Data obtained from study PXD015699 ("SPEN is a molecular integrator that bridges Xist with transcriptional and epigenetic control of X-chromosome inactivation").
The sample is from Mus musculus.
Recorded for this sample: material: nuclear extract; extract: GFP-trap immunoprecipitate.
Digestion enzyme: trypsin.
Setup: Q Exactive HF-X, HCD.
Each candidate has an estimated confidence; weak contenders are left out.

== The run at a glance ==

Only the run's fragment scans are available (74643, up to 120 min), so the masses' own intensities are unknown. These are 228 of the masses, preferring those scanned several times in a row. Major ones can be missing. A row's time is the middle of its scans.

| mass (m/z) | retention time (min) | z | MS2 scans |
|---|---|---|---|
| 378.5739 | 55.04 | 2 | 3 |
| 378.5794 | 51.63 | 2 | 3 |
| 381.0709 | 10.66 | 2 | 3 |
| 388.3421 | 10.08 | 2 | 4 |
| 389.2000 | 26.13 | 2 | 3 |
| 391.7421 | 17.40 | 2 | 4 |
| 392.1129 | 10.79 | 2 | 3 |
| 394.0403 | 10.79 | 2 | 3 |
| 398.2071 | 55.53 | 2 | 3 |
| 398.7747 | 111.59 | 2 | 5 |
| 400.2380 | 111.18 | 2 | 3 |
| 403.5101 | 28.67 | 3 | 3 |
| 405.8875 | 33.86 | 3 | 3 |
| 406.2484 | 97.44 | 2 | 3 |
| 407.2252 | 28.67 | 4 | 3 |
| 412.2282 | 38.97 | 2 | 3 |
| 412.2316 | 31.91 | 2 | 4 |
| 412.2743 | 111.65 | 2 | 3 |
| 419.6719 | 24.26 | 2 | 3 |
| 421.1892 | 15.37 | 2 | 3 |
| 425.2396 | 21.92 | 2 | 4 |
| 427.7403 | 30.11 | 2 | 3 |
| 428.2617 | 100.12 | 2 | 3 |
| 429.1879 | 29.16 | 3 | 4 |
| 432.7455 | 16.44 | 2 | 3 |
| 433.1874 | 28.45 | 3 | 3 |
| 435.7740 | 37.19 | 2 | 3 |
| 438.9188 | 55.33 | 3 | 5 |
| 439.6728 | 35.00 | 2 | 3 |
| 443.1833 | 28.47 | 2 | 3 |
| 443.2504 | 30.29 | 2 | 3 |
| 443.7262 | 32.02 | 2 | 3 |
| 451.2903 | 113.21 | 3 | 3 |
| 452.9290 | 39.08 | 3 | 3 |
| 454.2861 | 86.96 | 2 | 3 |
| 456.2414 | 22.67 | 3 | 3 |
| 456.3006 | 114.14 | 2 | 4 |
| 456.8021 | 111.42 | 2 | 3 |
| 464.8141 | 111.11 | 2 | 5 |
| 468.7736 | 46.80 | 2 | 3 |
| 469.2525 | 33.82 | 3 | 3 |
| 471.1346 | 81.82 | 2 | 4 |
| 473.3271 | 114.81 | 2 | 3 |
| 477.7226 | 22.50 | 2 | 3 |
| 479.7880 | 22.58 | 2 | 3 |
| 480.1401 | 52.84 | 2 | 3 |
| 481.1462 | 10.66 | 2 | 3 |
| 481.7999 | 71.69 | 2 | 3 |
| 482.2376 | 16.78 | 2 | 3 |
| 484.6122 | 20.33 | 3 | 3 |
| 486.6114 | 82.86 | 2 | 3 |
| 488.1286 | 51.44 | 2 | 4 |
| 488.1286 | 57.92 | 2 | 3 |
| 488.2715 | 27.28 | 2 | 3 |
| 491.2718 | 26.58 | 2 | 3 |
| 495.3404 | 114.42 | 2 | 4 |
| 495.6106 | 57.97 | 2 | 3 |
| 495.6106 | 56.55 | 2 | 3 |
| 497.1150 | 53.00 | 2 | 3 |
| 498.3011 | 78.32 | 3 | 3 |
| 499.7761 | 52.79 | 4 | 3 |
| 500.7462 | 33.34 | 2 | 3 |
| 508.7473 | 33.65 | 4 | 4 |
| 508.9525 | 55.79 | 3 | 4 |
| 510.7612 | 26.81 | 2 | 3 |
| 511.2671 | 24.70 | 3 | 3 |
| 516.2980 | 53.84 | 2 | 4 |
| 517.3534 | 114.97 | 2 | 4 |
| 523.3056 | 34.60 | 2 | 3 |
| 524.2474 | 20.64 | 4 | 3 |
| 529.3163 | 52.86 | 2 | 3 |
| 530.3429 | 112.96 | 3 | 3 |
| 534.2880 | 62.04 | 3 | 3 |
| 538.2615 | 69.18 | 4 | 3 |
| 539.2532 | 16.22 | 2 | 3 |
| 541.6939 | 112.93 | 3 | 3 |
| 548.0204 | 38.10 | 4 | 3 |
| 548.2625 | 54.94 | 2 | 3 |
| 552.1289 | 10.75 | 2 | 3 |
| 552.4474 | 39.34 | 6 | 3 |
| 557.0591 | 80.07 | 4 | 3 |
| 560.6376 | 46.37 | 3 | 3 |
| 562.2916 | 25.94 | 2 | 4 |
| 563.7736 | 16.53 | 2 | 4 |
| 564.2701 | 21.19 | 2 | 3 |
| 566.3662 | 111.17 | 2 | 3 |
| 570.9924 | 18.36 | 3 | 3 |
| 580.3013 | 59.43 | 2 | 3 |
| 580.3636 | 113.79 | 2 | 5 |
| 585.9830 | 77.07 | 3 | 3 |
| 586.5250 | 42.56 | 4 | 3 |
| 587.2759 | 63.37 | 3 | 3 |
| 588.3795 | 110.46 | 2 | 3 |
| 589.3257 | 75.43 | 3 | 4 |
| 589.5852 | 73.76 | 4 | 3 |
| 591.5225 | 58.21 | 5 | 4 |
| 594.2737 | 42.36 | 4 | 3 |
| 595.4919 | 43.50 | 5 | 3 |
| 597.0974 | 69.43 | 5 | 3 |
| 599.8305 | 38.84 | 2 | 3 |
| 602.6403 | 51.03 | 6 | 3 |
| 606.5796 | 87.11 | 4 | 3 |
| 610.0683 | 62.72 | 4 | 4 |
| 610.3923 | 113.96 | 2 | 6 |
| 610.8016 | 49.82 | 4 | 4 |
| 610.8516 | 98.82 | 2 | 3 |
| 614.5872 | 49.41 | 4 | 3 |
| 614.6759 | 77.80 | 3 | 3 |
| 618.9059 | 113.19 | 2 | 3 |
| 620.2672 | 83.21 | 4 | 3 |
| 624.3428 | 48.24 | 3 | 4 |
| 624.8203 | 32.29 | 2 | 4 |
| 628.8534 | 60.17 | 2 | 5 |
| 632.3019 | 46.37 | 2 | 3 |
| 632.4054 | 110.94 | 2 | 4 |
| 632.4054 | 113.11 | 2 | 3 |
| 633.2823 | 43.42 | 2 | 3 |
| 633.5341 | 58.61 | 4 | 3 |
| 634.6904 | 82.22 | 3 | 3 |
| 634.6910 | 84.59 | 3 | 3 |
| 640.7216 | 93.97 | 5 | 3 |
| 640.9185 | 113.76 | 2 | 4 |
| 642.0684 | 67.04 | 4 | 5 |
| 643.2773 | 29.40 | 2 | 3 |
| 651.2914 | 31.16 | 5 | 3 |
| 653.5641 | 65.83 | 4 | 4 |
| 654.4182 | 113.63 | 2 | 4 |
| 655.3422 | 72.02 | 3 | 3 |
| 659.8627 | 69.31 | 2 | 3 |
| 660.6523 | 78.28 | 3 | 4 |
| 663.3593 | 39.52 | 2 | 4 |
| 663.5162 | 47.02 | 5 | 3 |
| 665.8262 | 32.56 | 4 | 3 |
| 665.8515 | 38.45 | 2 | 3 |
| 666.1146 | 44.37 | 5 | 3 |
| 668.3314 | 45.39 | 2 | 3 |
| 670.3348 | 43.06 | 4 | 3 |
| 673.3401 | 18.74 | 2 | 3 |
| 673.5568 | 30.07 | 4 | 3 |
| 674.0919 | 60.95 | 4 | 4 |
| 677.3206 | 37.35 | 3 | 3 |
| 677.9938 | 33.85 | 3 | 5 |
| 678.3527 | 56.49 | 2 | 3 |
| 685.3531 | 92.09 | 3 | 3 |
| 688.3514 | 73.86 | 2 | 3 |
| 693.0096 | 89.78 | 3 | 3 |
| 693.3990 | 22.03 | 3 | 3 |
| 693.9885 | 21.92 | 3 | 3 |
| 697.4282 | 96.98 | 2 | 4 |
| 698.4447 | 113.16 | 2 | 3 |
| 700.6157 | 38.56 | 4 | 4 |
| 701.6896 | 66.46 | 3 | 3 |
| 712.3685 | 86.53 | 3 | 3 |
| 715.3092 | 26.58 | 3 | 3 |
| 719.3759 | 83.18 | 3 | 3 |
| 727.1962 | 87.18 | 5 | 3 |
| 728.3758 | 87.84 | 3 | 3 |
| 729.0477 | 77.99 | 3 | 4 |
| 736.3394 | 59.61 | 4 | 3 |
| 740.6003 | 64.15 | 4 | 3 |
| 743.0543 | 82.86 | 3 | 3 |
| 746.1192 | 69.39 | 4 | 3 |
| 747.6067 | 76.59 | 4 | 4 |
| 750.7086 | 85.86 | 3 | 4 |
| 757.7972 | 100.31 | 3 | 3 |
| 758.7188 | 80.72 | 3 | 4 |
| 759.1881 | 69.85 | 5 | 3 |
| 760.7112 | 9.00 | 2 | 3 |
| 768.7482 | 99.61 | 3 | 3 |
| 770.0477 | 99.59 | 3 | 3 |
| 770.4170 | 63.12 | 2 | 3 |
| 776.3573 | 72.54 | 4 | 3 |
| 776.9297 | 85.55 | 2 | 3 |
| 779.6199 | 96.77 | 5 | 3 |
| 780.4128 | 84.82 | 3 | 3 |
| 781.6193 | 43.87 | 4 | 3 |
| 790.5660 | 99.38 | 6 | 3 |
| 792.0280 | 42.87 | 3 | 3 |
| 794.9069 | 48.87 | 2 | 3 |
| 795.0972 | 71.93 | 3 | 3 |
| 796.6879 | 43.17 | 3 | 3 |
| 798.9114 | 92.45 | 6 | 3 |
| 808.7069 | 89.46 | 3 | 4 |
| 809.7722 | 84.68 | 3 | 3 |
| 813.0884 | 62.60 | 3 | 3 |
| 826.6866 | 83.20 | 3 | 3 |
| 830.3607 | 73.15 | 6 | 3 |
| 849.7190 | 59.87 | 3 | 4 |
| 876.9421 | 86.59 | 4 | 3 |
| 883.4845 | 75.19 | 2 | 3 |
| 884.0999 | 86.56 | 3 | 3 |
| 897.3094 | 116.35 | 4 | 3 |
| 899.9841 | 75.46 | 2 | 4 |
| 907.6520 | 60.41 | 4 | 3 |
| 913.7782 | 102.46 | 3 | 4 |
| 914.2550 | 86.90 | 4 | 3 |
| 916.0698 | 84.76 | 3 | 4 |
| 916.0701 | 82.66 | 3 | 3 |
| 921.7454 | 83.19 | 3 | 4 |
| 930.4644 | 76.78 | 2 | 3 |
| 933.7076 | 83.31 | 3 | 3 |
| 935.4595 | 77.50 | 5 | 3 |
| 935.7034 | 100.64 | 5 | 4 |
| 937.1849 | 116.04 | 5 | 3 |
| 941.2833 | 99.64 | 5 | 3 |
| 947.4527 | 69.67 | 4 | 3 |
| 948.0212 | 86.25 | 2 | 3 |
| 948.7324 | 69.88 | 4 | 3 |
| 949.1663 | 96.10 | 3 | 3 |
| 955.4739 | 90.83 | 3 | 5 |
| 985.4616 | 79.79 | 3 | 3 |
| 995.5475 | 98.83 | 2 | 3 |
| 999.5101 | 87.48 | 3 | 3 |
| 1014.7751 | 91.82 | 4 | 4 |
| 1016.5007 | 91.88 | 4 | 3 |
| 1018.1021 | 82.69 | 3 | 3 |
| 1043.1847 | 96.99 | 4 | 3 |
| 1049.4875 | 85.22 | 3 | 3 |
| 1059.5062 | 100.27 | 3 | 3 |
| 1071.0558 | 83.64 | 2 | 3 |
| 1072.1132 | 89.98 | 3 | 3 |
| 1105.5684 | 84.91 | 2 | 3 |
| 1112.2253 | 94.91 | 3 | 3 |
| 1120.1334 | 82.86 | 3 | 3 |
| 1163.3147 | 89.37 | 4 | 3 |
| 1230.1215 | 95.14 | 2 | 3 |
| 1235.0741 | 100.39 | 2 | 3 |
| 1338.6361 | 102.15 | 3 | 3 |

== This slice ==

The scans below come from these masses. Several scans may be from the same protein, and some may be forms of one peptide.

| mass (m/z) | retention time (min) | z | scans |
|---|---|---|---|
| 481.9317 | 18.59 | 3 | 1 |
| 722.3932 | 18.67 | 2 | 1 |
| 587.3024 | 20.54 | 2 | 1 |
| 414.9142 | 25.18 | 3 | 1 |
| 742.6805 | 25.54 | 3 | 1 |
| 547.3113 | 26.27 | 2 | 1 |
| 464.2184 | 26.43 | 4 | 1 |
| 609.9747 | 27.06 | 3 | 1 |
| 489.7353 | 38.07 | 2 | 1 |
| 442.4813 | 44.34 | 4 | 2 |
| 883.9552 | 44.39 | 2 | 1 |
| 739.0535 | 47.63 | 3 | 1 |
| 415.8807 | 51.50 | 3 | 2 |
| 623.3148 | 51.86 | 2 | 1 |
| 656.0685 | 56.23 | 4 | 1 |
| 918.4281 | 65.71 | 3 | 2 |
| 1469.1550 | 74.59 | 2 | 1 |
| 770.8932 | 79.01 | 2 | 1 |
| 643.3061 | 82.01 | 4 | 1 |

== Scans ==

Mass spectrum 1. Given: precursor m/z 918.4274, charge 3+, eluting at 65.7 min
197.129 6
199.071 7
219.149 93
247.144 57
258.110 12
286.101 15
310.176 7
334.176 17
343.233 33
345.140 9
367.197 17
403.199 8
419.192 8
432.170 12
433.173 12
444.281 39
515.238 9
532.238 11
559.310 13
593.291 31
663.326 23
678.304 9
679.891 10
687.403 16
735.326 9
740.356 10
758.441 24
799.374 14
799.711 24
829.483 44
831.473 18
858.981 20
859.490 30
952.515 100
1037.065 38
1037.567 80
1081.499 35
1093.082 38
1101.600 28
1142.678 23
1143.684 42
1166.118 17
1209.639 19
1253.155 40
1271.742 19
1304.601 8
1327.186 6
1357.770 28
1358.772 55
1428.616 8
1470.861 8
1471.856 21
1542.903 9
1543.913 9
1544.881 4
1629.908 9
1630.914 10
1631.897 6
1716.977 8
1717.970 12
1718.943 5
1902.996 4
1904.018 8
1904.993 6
Peak annotations: {"310.176": "y2", "367.197": "y3", "593.291": "y5", "663.326": "b11++", "740.356": "y6", "799.374": "y20+++", "799.711": "y20+++ iso1", "1428.616": "y12"}
Putative peptide: EIDERNRPLSDEELDAMFPEGYK
How sure: possible, 60%
Protein: Splicing factor 3B subunit 1 (Sf3b1, Q99NB9), if the peptide is right
Likely also present: VFSSEQGLGESSALSQSIIAAKDTPVK [z=3] - b2 247.144, b3 334.176, y3 343.233, y4 444.281, y5 559.310, b6 678.304, y6 687.403, b7 735.326, y7 758.441, y11 1142.678, y13 1357.770

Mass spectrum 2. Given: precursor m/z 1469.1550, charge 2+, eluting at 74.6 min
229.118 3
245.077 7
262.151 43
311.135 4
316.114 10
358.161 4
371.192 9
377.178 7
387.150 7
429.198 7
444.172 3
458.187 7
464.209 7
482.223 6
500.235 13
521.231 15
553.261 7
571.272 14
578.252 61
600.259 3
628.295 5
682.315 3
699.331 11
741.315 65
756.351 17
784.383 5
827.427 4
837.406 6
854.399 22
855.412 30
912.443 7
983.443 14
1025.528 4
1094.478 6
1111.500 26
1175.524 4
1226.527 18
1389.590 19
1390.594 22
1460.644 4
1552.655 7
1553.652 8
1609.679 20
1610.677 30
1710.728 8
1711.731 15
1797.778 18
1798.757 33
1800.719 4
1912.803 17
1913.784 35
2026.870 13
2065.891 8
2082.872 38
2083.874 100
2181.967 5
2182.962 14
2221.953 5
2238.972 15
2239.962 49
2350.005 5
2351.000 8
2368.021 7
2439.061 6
Peak annotations: {"229.118": "int LD", "245.077": "int DE", "262.151": "y2", "316.114": "int DEA", "358.161": "int LDE", "371.192": "b4", "377.178": "y3", "429.198": "int ALDE", "444.172": "int DEAQ", "464.209": "y4", "482.223": "b5-H2O", "500.235": "b5", "521.231": "y5", "553.261": "b6-H2O", "571.272": "b6", "578.252": "y6", "699.331": "b7", "741.315": "y7", "756.351": "b8", "827.427": "a9", "837.406": "b9-H2O", "854.399": "y8", "855.412": "b9", "912.443": "b10", "983.443": "y9", "1025.528": "b11", "1094.478": "y10-NH3", "1111.500": "y10", "1226.527": "y11", "1389.590": "y12", "1390.594": "y12 iso1", "1460.644": "prec-NH3++", "1552.655": "y13", "1553.652": "y13 iso1", "1609.679": "y14", "1610.677": "y14 iso1", "1710.728": "y15", "1711.731": "y15 iso1", "2065.891": "b20-H2O", "2082.872": "y19", "2181.967": "y20", "2221.953": "y21-NH3", "2238.972": "y21", "2350.005": "y22-NH3", "2351.000": "y22-NH3 iso1"}
Putative peptide: AALDEAQGVGLDSTGYYDQEIYGGSDSR
How sure: confident, 99%
Protein: Splicing factor 3B subunit 1 (Sf3b1, Q99NB9)

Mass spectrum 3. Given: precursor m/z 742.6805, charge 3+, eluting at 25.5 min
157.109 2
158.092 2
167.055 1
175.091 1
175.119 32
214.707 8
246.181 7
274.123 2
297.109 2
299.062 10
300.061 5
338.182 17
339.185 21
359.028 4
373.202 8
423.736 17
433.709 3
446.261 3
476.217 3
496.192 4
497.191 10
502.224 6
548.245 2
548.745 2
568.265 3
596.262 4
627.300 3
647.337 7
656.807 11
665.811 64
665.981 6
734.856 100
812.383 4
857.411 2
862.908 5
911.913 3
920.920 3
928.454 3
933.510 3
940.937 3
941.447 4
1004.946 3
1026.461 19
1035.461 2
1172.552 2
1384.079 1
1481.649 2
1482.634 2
Peak annotations: {"157.109": "y1-H2O", "158.092": "y1-NH3", "175.119": "y1", "373.202": "y6++", "476.217": "b9++", "502.224": "b4", "548.245": "b11++", "548.745": "b11++ iso1", "665.981": "y18+++", "812.383": "y15++", "857.411": "y7-NH3", "862.908": "y16++", "911.913": "y17-NH3++", "928.454": "y8-NH3", "1026.461": "b19++", "1481.649": "b14"}
Putative peptide: TERDTPGHGSGWAETPRTDR
How sure: probable, 90%
Protein: Splicing factor 3B subunit 1 (Sf3b1, Q99NB9)

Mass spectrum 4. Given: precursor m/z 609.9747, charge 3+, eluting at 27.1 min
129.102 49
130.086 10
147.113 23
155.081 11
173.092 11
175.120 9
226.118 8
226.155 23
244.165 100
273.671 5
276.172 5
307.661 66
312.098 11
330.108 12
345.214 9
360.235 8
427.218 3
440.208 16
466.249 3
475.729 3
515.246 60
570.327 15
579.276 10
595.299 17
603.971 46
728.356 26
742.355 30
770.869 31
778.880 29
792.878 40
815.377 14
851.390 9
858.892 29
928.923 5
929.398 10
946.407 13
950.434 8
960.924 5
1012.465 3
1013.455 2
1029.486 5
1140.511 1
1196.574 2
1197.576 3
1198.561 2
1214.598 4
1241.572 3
Peak annotations: {"129.102": "y1-H2O", "130.086": "y1-NH3", "147.113": "y1", "155.081": "int PG", "173.092": "int TA", "226.118": "int PGA", "226.155": "y2-H2O", "244.165": "y2", "307.661": "b4++", "345.214": "y3", "515.246": "b8++", "570.327": "y6", "579.276": "b9++", "603.971": "prec-H2O+++", "742.355": "b13++", "792.878": "b14++", "1012.465": "b8-NH3", "1029.486": "b8", "1140.511": "b9-NH3", "1197.576": "y12-NH3", "1214.598": "y12", "1241.572": "b10-NH3"}
Putative peptide: RRWDQTADQTPGATPK
How sure: probable, 90%
Protein: Splicing factor 3B subunit 1 (Sf3b1, Q99NB9)

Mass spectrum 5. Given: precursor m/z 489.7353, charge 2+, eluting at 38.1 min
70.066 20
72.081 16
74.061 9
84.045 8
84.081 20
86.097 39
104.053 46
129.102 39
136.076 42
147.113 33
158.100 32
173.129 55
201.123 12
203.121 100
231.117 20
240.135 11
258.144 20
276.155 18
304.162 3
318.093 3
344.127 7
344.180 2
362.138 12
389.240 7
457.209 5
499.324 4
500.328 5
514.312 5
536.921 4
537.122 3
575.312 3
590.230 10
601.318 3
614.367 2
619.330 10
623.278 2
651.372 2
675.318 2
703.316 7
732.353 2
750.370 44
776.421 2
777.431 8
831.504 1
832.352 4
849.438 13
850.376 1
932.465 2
Peak annotations: {"72.081": "imm V", "74.061": "imm T", "84.045": "imm E-H2O", "84.081": "imm K-NH3", "86.097": "imm L/I", "104.053": "imm M", "129.102": "y1-H2O", "147.113": "y1", "203.121": "a2", "231.117": "b2", "258.144": "y2-H2O", "276.155": "y2", "344.180": "int TIE", "389.240": "y3", "590.230": "b5", "601.318": "y5", "675.318": "a6", "703.316": "b6", "832.352": "b7"}
Putative peptide: MVM[Oxidation]E[Dehydrated]TIEK
How sure: possible, 50%
Next best: MVM[Oxidation]ET[Dehydrated]IEK, unlikely, 35%
Protein: Splicing factor 3B subunit 1 (Sf3b1, Q99NB9), if the peptide is right

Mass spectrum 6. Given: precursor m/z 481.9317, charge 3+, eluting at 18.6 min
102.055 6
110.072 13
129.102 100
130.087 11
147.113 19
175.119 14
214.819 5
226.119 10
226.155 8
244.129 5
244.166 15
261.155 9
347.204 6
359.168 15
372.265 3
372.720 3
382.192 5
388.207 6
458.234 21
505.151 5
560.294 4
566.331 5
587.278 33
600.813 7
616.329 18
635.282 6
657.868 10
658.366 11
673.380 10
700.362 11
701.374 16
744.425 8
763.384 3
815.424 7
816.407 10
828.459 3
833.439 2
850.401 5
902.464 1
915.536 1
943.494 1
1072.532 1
Peak annotations: {"102.055": "imm E", "129.102": "y1-H2O", "130.087": "y1-NH3", "147.113": "y1", "226.155": "y2-H2O", "244.166": "y2", "359.168": "b3", "372.265": "y3", "372.720": "y6++", "458.234": "b4", "587.278": "b5", "600.813": "b10++", "616.329": "y5", "700.362": "b6", "744.425": "y6", "828.459": "b7", "943.494": "b8", "1072.532": "b9"}
Putative peptide: RSDVELKDEKPK
How sure: confident, 99%
Protein: UPF3 regulator of nonsense transcripts homolog B (yeast) (Upf3b, Q3ULL6)

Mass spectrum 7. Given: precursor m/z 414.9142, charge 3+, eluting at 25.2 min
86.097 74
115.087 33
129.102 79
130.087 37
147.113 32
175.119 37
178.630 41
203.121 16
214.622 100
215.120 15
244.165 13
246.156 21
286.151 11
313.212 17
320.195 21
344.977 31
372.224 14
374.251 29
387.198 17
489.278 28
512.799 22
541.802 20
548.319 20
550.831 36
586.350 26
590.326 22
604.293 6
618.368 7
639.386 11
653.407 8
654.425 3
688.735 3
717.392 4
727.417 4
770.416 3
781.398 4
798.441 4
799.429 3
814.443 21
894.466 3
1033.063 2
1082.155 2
Peak annotations: {"86.097": "imm L/I", "115.087": "a2", "175.119": "y1", "246.156": "y2", "374.251": "y3", "489.278": "y4", "550.831": "y9++", "586.350": "y10++", "590.326": "y5", "653.407": "b6", "814.443": "y7-NH3"}
Putative peptide: AALRQITDKAR
How sure: confident, 99%
Protein: Splicing factor 3B subunit 1 (Sf3b1, Q99NB9)

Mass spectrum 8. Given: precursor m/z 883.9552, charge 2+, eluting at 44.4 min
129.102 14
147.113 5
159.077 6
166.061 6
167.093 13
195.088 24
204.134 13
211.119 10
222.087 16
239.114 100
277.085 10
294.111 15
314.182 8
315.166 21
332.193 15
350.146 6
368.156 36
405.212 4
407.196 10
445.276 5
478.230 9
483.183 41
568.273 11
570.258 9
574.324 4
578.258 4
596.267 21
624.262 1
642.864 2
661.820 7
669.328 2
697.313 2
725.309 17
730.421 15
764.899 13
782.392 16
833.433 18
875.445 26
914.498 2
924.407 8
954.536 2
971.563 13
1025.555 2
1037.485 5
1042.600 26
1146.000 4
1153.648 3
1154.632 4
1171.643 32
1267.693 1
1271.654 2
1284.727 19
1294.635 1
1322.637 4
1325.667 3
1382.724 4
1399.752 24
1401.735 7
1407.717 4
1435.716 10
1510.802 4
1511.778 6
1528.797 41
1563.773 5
Peak annotations: {"129.102": "y1-H2O", "147.113": "y1", "204.134": "y2", "211.119": "a2", "239.114": "b2", "314.182": "y3-H2O", "315.166": "y3-NH3", "332.193": "y3", "350.146": "b3-H2O", "368.156": "b3", "445.276": "y4", "483.183": "b4", "568.273": "a5", "574.324": "y5", "578.258": "b5-H2O", "596.267": "b5", "642.864": "y11++", "661.820": "b11++", "697.313": "a6", "725.309": "b6", "730.421": "y6", "764.899": "y13++", "782.392": "b13++", "833.433": "y14++", "875.445": "prec-NH3++", "924.407": "b8", "954.536": "y8-NH3", "971.563": "y8", "1037.485": "b9", "1042.600": "y9", "1171.643": "y10", "1267.693": "y11-NH3", "1284.727": "y11", "1294.635": "a11", "1322.637": "b11", "1382.724": "y12-NH3", "1399.752": "y12", "1407.717": "a12", "1435.716": "b12", "1511.778": "y13-NH3", "1528.797": "y13", "1563.773": "b13"}
Putative peptide: THEDIEAQIREIQGK
How sure: confident, 99%
Protein: Splicing factor 3B subunit 1 (Sf3b1, Q99NB9)

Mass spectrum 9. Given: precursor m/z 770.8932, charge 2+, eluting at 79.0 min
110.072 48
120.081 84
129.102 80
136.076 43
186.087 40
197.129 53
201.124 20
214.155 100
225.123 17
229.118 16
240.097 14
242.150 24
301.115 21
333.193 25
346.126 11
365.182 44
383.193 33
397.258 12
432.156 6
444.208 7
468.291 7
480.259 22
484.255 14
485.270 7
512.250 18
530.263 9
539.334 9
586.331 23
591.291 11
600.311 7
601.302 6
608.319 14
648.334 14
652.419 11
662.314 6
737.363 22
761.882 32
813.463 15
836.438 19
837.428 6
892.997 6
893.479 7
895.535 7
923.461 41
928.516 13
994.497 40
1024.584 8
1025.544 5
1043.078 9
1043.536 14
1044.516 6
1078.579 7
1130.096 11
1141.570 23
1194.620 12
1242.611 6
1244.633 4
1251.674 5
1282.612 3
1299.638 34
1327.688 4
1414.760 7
Peak annotations: {"120.081": "imm F", "129.102": "y1-H2O", "201.124": "int VE-CO", "214.155": "a2", "225.123": "b2-NH3", "229.118": "int VE", "242.150": "b2", "333.193": "y2", "383.193": "b4-NH3", "444.208": "int SVEQ", "480.259": "y3", "530.263": "b5-NH3", "591.291": "y4-NH3", "600.311": "b6-H2O", "601.302": "b6-NH3", "608.319": "y4", "737.363": "y5", "761.882": "prec-H2O++", "836.438": "y6", "923.461": "y7", "994.497": "y8", "1141.570": "y9", "1242.611": "y10", "1282.612": "y11-NH3", "1299.638": "y11"}
Putative peptide: QIGTFASVEQFWK
How sure: confident, 99%
Protein: Eukaryotic translation initiation factor 4E type 2 (Eif4e2, Q8BMB3)

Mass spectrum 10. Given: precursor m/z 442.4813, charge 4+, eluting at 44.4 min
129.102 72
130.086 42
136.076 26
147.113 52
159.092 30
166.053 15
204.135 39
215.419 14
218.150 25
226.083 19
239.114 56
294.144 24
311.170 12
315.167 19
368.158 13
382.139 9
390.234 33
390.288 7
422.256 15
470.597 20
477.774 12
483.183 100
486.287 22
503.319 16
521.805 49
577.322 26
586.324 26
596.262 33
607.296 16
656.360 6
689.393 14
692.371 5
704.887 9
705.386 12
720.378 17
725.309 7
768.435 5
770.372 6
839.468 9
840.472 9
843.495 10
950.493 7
Same neutral mass as scan 8, in a different charge state and at about the same time. Shared peaks include scan 8's b2, b3, b4, b5, b6, y1 and y2.
Peak annotations: {"129.102": "y1-H2O", "130.086": "y1-NH3", "147.113": "y1", "204.135": "y2", "239.114": "b2", "315.167": "y3-NH3", "368.158": "b3", "422.256": "y7++", "477.774": "y8-NH3++", "483.183": "b4", "486.287": "y8++", "521.805": "y9++", "577.322": "y10-H2O++", "586.324": "y10++", "596.262": "b5", "725.309": "b6", "843.495": "y7"}
Putative peptide: THEDIEAQIREIQGK
How sure: confident, 99%
Protein: Splicing factor 3B subunit 1 (Sf3b1, Q99NB9)

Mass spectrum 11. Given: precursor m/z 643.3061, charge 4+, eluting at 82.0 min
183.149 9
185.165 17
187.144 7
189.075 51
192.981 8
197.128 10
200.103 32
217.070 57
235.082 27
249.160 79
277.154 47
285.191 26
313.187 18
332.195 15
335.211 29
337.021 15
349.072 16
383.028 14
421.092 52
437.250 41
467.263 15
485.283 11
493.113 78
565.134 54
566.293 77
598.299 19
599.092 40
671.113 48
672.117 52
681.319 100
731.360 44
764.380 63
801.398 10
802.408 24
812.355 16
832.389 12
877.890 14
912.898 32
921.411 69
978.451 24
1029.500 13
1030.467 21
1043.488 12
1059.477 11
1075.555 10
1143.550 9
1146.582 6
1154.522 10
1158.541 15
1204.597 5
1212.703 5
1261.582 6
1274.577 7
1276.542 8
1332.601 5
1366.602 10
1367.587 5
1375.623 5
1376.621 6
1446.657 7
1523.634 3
Peak annotations: {"200.103": "b3", "285.191": "a4", "313.187": "b4", "437.250": "y3", "467.263": "b6-H2O", "566.293": "y4", "598.299": "b7-H2O", "681.319": "y5", "812.355": "y6", "877.890": "y14++", "912.898": "y15-NH3++", "921.411": "y15++", "1043.488": "y17++", "1154.522": "y9", "1204.597": "b12", "1366.602": "y11"}
Putative peptide: AAGLATMISTMRPDIDNMDEYVR
How sure: confident, 99%
Protein: Splicing factor 3B subunit 1 (Sf3b1, Q99NB9)

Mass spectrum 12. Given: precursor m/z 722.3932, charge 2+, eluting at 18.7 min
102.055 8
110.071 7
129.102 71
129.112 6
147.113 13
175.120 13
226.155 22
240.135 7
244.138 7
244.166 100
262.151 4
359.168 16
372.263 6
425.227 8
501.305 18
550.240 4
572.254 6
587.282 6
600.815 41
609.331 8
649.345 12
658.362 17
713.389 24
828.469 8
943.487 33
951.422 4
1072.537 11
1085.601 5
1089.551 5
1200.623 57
Same neutral mass as scan 6, in a different charge state and at about the same time. Shared peaks include scan 6's b5, b7, b8, b9, b10++, y1, y2 and y3.
Peak annotations: {"102.055": "imm E", "129.102": "y1-H2O", "129.112": "a1", "147.113": "y1", "226.155": "y2-H2O", "244.138": "b2", "244.166": "y2", "359.168": "b3", "372.263": "y3", "501.305": "y4", "587.282": "b5", "600.815": "b10++", "649.345": "b11++", "713.389": "prec-H2O++", "828.469": "b7", "943.487": "b8", "1072.537": "b9", "1200.623": "b10"}
Putative peptide: RSDVELKDEKPK
How sure: confident, 99%
Protein: UPF3 regulator of nonsense transcripts homolog B (yeast) (Upf3b, Q3ULL6)

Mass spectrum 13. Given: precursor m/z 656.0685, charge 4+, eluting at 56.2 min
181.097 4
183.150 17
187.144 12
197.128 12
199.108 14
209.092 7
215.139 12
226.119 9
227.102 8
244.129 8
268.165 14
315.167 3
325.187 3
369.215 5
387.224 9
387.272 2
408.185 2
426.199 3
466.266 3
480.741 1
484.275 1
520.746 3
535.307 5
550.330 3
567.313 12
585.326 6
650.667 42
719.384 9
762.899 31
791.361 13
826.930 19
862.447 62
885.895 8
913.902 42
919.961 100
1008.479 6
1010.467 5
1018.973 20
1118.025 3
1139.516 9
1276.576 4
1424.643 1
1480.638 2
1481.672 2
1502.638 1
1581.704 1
Peak annotations: {"181.097": "y3-H2O++", "187.144": "a2", "197.128": "b2-H2O", "215.139": "b2", "268.165": "b3-H2O", "325.187": "int PLGG", "369.215": "b4-H2O", "387.224": "b4", "426.199": "y10+++", "466.266": "b5-H2O", "484.275": "b5", "535.307": "y4", "567.313": "b6-H2O", "585.326": "b6", "791.361": "y13++", "913.902": "y16++", "1008.479": "y8", "1010.467": "y18-NH3++", "1018.973": "y18++", "1118.025": "y20++", "1139.516": "y9", "1276.576": "y10", "1581.704": "y13"}
Putative peptide: LTATPTPLGGMTGFHMQTEDRTMK
How sure: probable, 90%
Protein: Splicing factor 3B subunit 1 (Sf3b1, Q99NB9)

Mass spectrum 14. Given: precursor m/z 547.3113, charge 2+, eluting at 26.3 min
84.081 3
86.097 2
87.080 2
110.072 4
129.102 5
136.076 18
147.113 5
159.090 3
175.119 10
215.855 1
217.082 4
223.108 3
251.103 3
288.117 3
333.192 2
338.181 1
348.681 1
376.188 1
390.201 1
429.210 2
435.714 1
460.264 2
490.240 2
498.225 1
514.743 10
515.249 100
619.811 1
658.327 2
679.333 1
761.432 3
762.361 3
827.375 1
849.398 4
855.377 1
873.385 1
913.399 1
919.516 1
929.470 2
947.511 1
Peak annotations: none made
Putative peptide: no confident match

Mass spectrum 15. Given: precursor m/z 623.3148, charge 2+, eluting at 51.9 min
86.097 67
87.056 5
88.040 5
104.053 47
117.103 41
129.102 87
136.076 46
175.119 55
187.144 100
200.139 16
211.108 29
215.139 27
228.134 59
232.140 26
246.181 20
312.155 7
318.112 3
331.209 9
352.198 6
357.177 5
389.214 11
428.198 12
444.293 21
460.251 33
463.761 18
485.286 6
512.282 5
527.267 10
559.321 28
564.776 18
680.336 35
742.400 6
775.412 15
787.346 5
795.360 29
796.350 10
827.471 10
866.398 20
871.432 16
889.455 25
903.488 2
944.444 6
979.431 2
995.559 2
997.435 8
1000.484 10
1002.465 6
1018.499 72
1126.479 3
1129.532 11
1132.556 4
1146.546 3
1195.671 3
Peak annotations: {"86.097": "imm L/I", "87.056": "imm N", "88.040": "imm D", "175.119": "y1", "200.139": "a2", "211.108": "b2-NH3", "228.134": "b2", "232.140": "y2", "331.209": "y3", "357.177": "b3", "444.293": "y4", "559.321": "y5", "564.776": "y10-H2O++", "775.412": "y7", "889.455": "y8", "1000.484": "y9-H2O", "1018.499": "y9", "1129.532": "y10-NH3"}
Putative peptide: VQENCIDLVGR
How sure: confident, 99%
Protein: Splicing factor 3B subunit 1 (Sf3b1, Q99NB9)
Likely also present: SKPGAAMVEMADGYAVDR [z=3] - y3 389.214, y4 460.251, b6 512.282, y6 680.336, y7 795.360, y8 866.398, b9 871.432, y9 997.435, y10 1126.479

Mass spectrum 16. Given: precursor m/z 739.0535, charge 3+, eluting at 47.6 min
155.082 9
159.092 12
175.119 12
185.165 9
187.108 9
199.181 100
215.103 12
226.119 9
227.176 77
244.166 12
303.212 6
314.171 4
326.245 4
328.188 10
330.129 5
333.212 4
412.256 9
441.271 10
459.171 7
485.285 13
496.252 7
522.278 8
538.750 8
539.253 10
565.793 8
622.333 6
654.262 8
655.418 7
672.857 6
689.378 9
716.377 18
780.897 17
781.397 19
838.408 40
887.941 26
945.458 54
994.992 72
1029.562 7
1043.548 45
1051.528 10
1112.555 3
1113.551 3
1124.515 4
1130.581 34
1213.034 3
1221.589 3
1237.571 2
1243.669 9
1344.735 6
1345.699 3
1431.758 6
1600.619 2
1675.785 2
Peak annotations: {"187.108": "int VD-CO", "199.181": "a2", "215.103": "int VD", "227.176": "b2", "303.212": "y2", "314.171": "int VDV", "326.245": "b3", "328.188": "int LVD", "330.129": "int DVD", "441.271": "b4", "459.171": "int DVDE", "522.278": "y8++", "565.793": "y9++", "622.333": "y10++", "672.857": "y11++", "716.377": "y12++", "780.897": "y13++", "781.397": "y13++ iso1", "838.408": "y14++", "887.941": "y15++", "945.458": "y16++", "994.992": "y17++", "1043.548": "y8", "1051.528": "y18++", "1112.555": "y9-H2O", "1113.551": "y9-NH3", "1130.581": "y9", "1243.669": "y10", "1344.735": "y11", "1431.758": "y12", "1675.785": "y14"}
Putative peptide: LLVDVDESTLSPEEQKERK
How sure: confident, 99%
Protein: Splicing factor 3B subunit 1 (Sf3b1, Q99NB9)

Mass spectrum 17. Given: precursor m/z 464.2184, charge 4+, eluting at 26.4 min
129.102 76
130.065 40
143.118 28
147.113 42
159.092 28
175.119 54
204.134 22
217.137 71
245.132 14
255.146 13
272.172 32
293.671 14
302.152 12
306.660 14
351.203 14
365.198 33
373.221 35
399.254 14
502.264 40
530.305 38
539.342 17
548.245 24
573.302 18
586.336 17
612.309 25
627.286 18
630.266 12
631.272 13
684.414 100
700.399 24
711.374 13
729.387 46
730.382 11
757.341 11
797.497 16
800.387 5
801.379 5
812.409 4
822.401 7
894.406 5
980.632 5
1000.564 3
Peak annotations: {"159.092": "imm W", "175.119": "y1", "255.146": "y2-NH3", "272.172": "y2", "373.221": "y3", "502.264": "y4", "548.245": "b11++", "573.302": "y5", "757.341": "b7", "894.406": "b8"}
Putative peptide: TERDTPGHGSGWAETPR
How sure: confident, 99%
Protein: Splicing factor 3B subunit 1 (Sf3b1, Q99NB9)

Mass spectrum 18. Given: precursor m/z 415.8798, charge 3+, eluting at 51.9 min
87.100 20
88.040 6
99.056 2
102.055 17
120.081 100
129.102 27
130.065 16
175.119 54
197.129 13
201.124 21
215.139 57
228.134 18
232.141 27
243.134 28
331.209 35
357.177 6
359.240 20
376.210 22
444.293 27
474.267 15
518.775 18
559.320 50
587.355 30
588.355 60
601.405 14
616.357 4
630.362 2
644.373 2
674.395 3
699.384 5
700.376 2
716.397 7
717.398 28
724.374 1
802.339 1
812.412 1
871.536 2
The same neutral mass as scan 15, at another charge and at about the same time. The peaks in common include scan 15's b2, b3, y1, y2, y3, y4 and y5.
Peak annotations: {"88.040": "imm D", "102.055": "imm E", "175.119": "y1", "228.134": "b2", "232.141": "y2", "331.209": "y3", "357.177": "b3", "444.293": "y4", "559.320": "y5", "802.339": "b7"}
Putative peptide: VQENCIDLVGR
How sure: confident, 99%
Protein: Splicing factor 3B subunit 1 (Sf3b1, Q99NB9)

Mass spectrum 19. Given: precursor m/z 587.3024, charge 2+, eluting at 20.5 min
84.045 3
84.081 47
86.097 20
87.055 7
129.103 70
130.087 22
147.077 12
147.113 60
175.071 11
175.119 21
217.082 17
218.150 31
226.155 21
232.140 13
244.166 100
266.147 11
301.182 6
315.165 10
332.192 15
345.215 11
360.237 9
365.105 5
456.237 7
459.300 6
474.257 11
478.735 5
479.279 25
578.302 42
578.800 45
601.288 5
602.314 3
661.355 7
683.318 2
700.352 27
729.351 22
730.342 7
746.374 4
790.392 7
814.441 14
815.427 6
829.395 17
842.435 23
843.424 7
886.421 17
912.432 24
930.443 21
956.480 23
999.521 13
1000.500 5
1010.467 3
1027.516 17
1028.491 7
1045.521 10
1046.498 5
Peak annotations: {"84.045": "imm E-H2O", "84.081": "imm K-NH3", "87.055": "imm N", "129.103": "y1-H2O", "130.087": "y1-NH3", "147.113": "y1", "226.155": "y2-H2O", "244.166": "y2", "345.215": "y3", "474.257": "y4", "578.302": "prec-H2O++", "578.800": "prec-H2O++ iso1", "700.352": "b5", "829.395": "b6", "912.432": "b7-H2O", "930.443": "b7", "1010.467": "b8-NH3"}
Putative peptide: KNRWDETPK
How sure: confident, 99%
Protein: Splicing factor 3B subunit 1 (Sf3b1, Q99NB9)

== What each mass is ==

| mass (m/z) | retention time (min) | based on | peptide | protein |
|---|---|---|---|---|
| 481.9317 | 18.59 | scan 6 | RSDVELKDEKPK | Upf3b |
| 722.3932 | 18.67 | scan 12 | RSDVELKDEKPK | Upf3b |
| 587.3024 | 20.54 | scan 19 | KNRWDETPK | Sf3b1 |
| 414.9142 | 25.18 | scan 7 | AALRQITDKAR | Sf3b1 |
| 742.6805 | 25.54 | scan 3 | TERDTPGHGSGWAETPRTDR | Sf3b1 |
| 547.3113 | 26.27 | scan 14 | no label | - |
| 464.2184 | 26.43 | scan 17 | TERDTPGHGSGWAETPR | Sf3b1 |
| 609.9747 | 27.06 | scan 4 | RRWDQTADQTPGATPK | Sf3b1 |
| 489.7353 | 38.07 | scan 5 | MVM[Oxidation]E[Dehydrated]TIEK (only a guess) | Sf3b1, if the peptide is right |
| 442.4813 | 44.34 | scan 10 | THEDIEAQIREIQGK | Sf3b1 |
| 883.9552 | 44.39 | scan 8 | THEDIEAQIREIQGK | Sf3b1 |
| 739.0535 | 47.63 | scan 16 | LLVDVDESTLSPEEQKERK | Sf3b1 |
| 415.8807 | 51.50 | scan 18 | VQENCIDLVGR | Sf3b1 |
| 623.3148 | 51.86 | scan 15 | VQENCIDLVGR | Sf3b1 |
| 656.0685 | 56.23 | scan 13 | LTATPTPLGGMTGFHMQTEDRTMK | Sf3b1 |
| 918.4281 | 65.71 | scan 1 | EIDERNRPLSDEELDAMFPEGYK (uncertain) | Sf3b1, if the peptide is right |
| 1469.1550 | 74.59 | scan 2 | AALDEAQGVGLDSTGYYDQEIYGGSDSR | Sf3b1 |
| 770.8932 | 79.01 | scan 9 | QIGTFASVEQFWK | Eif4e2 |
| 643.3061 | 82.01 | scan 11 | AAGLATMISTMRPDIDNMDEYVR | Sf3b1 |

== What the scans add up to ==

- Scans 2, 3, 4, 7, 8, 10, 11, 13, 15, 16, 17, 18 and 19: 11 peptides of Splicing factor 3B subunit 1 (Sf3b1, Q99NB9). These scans cover residues 7-21, 23-50, 198-213, 290-318, 431-454, 478-496, 514-524, 603-625 and 1031-1041 of its 1304 residues. Scans 1 and 5 may belong here too.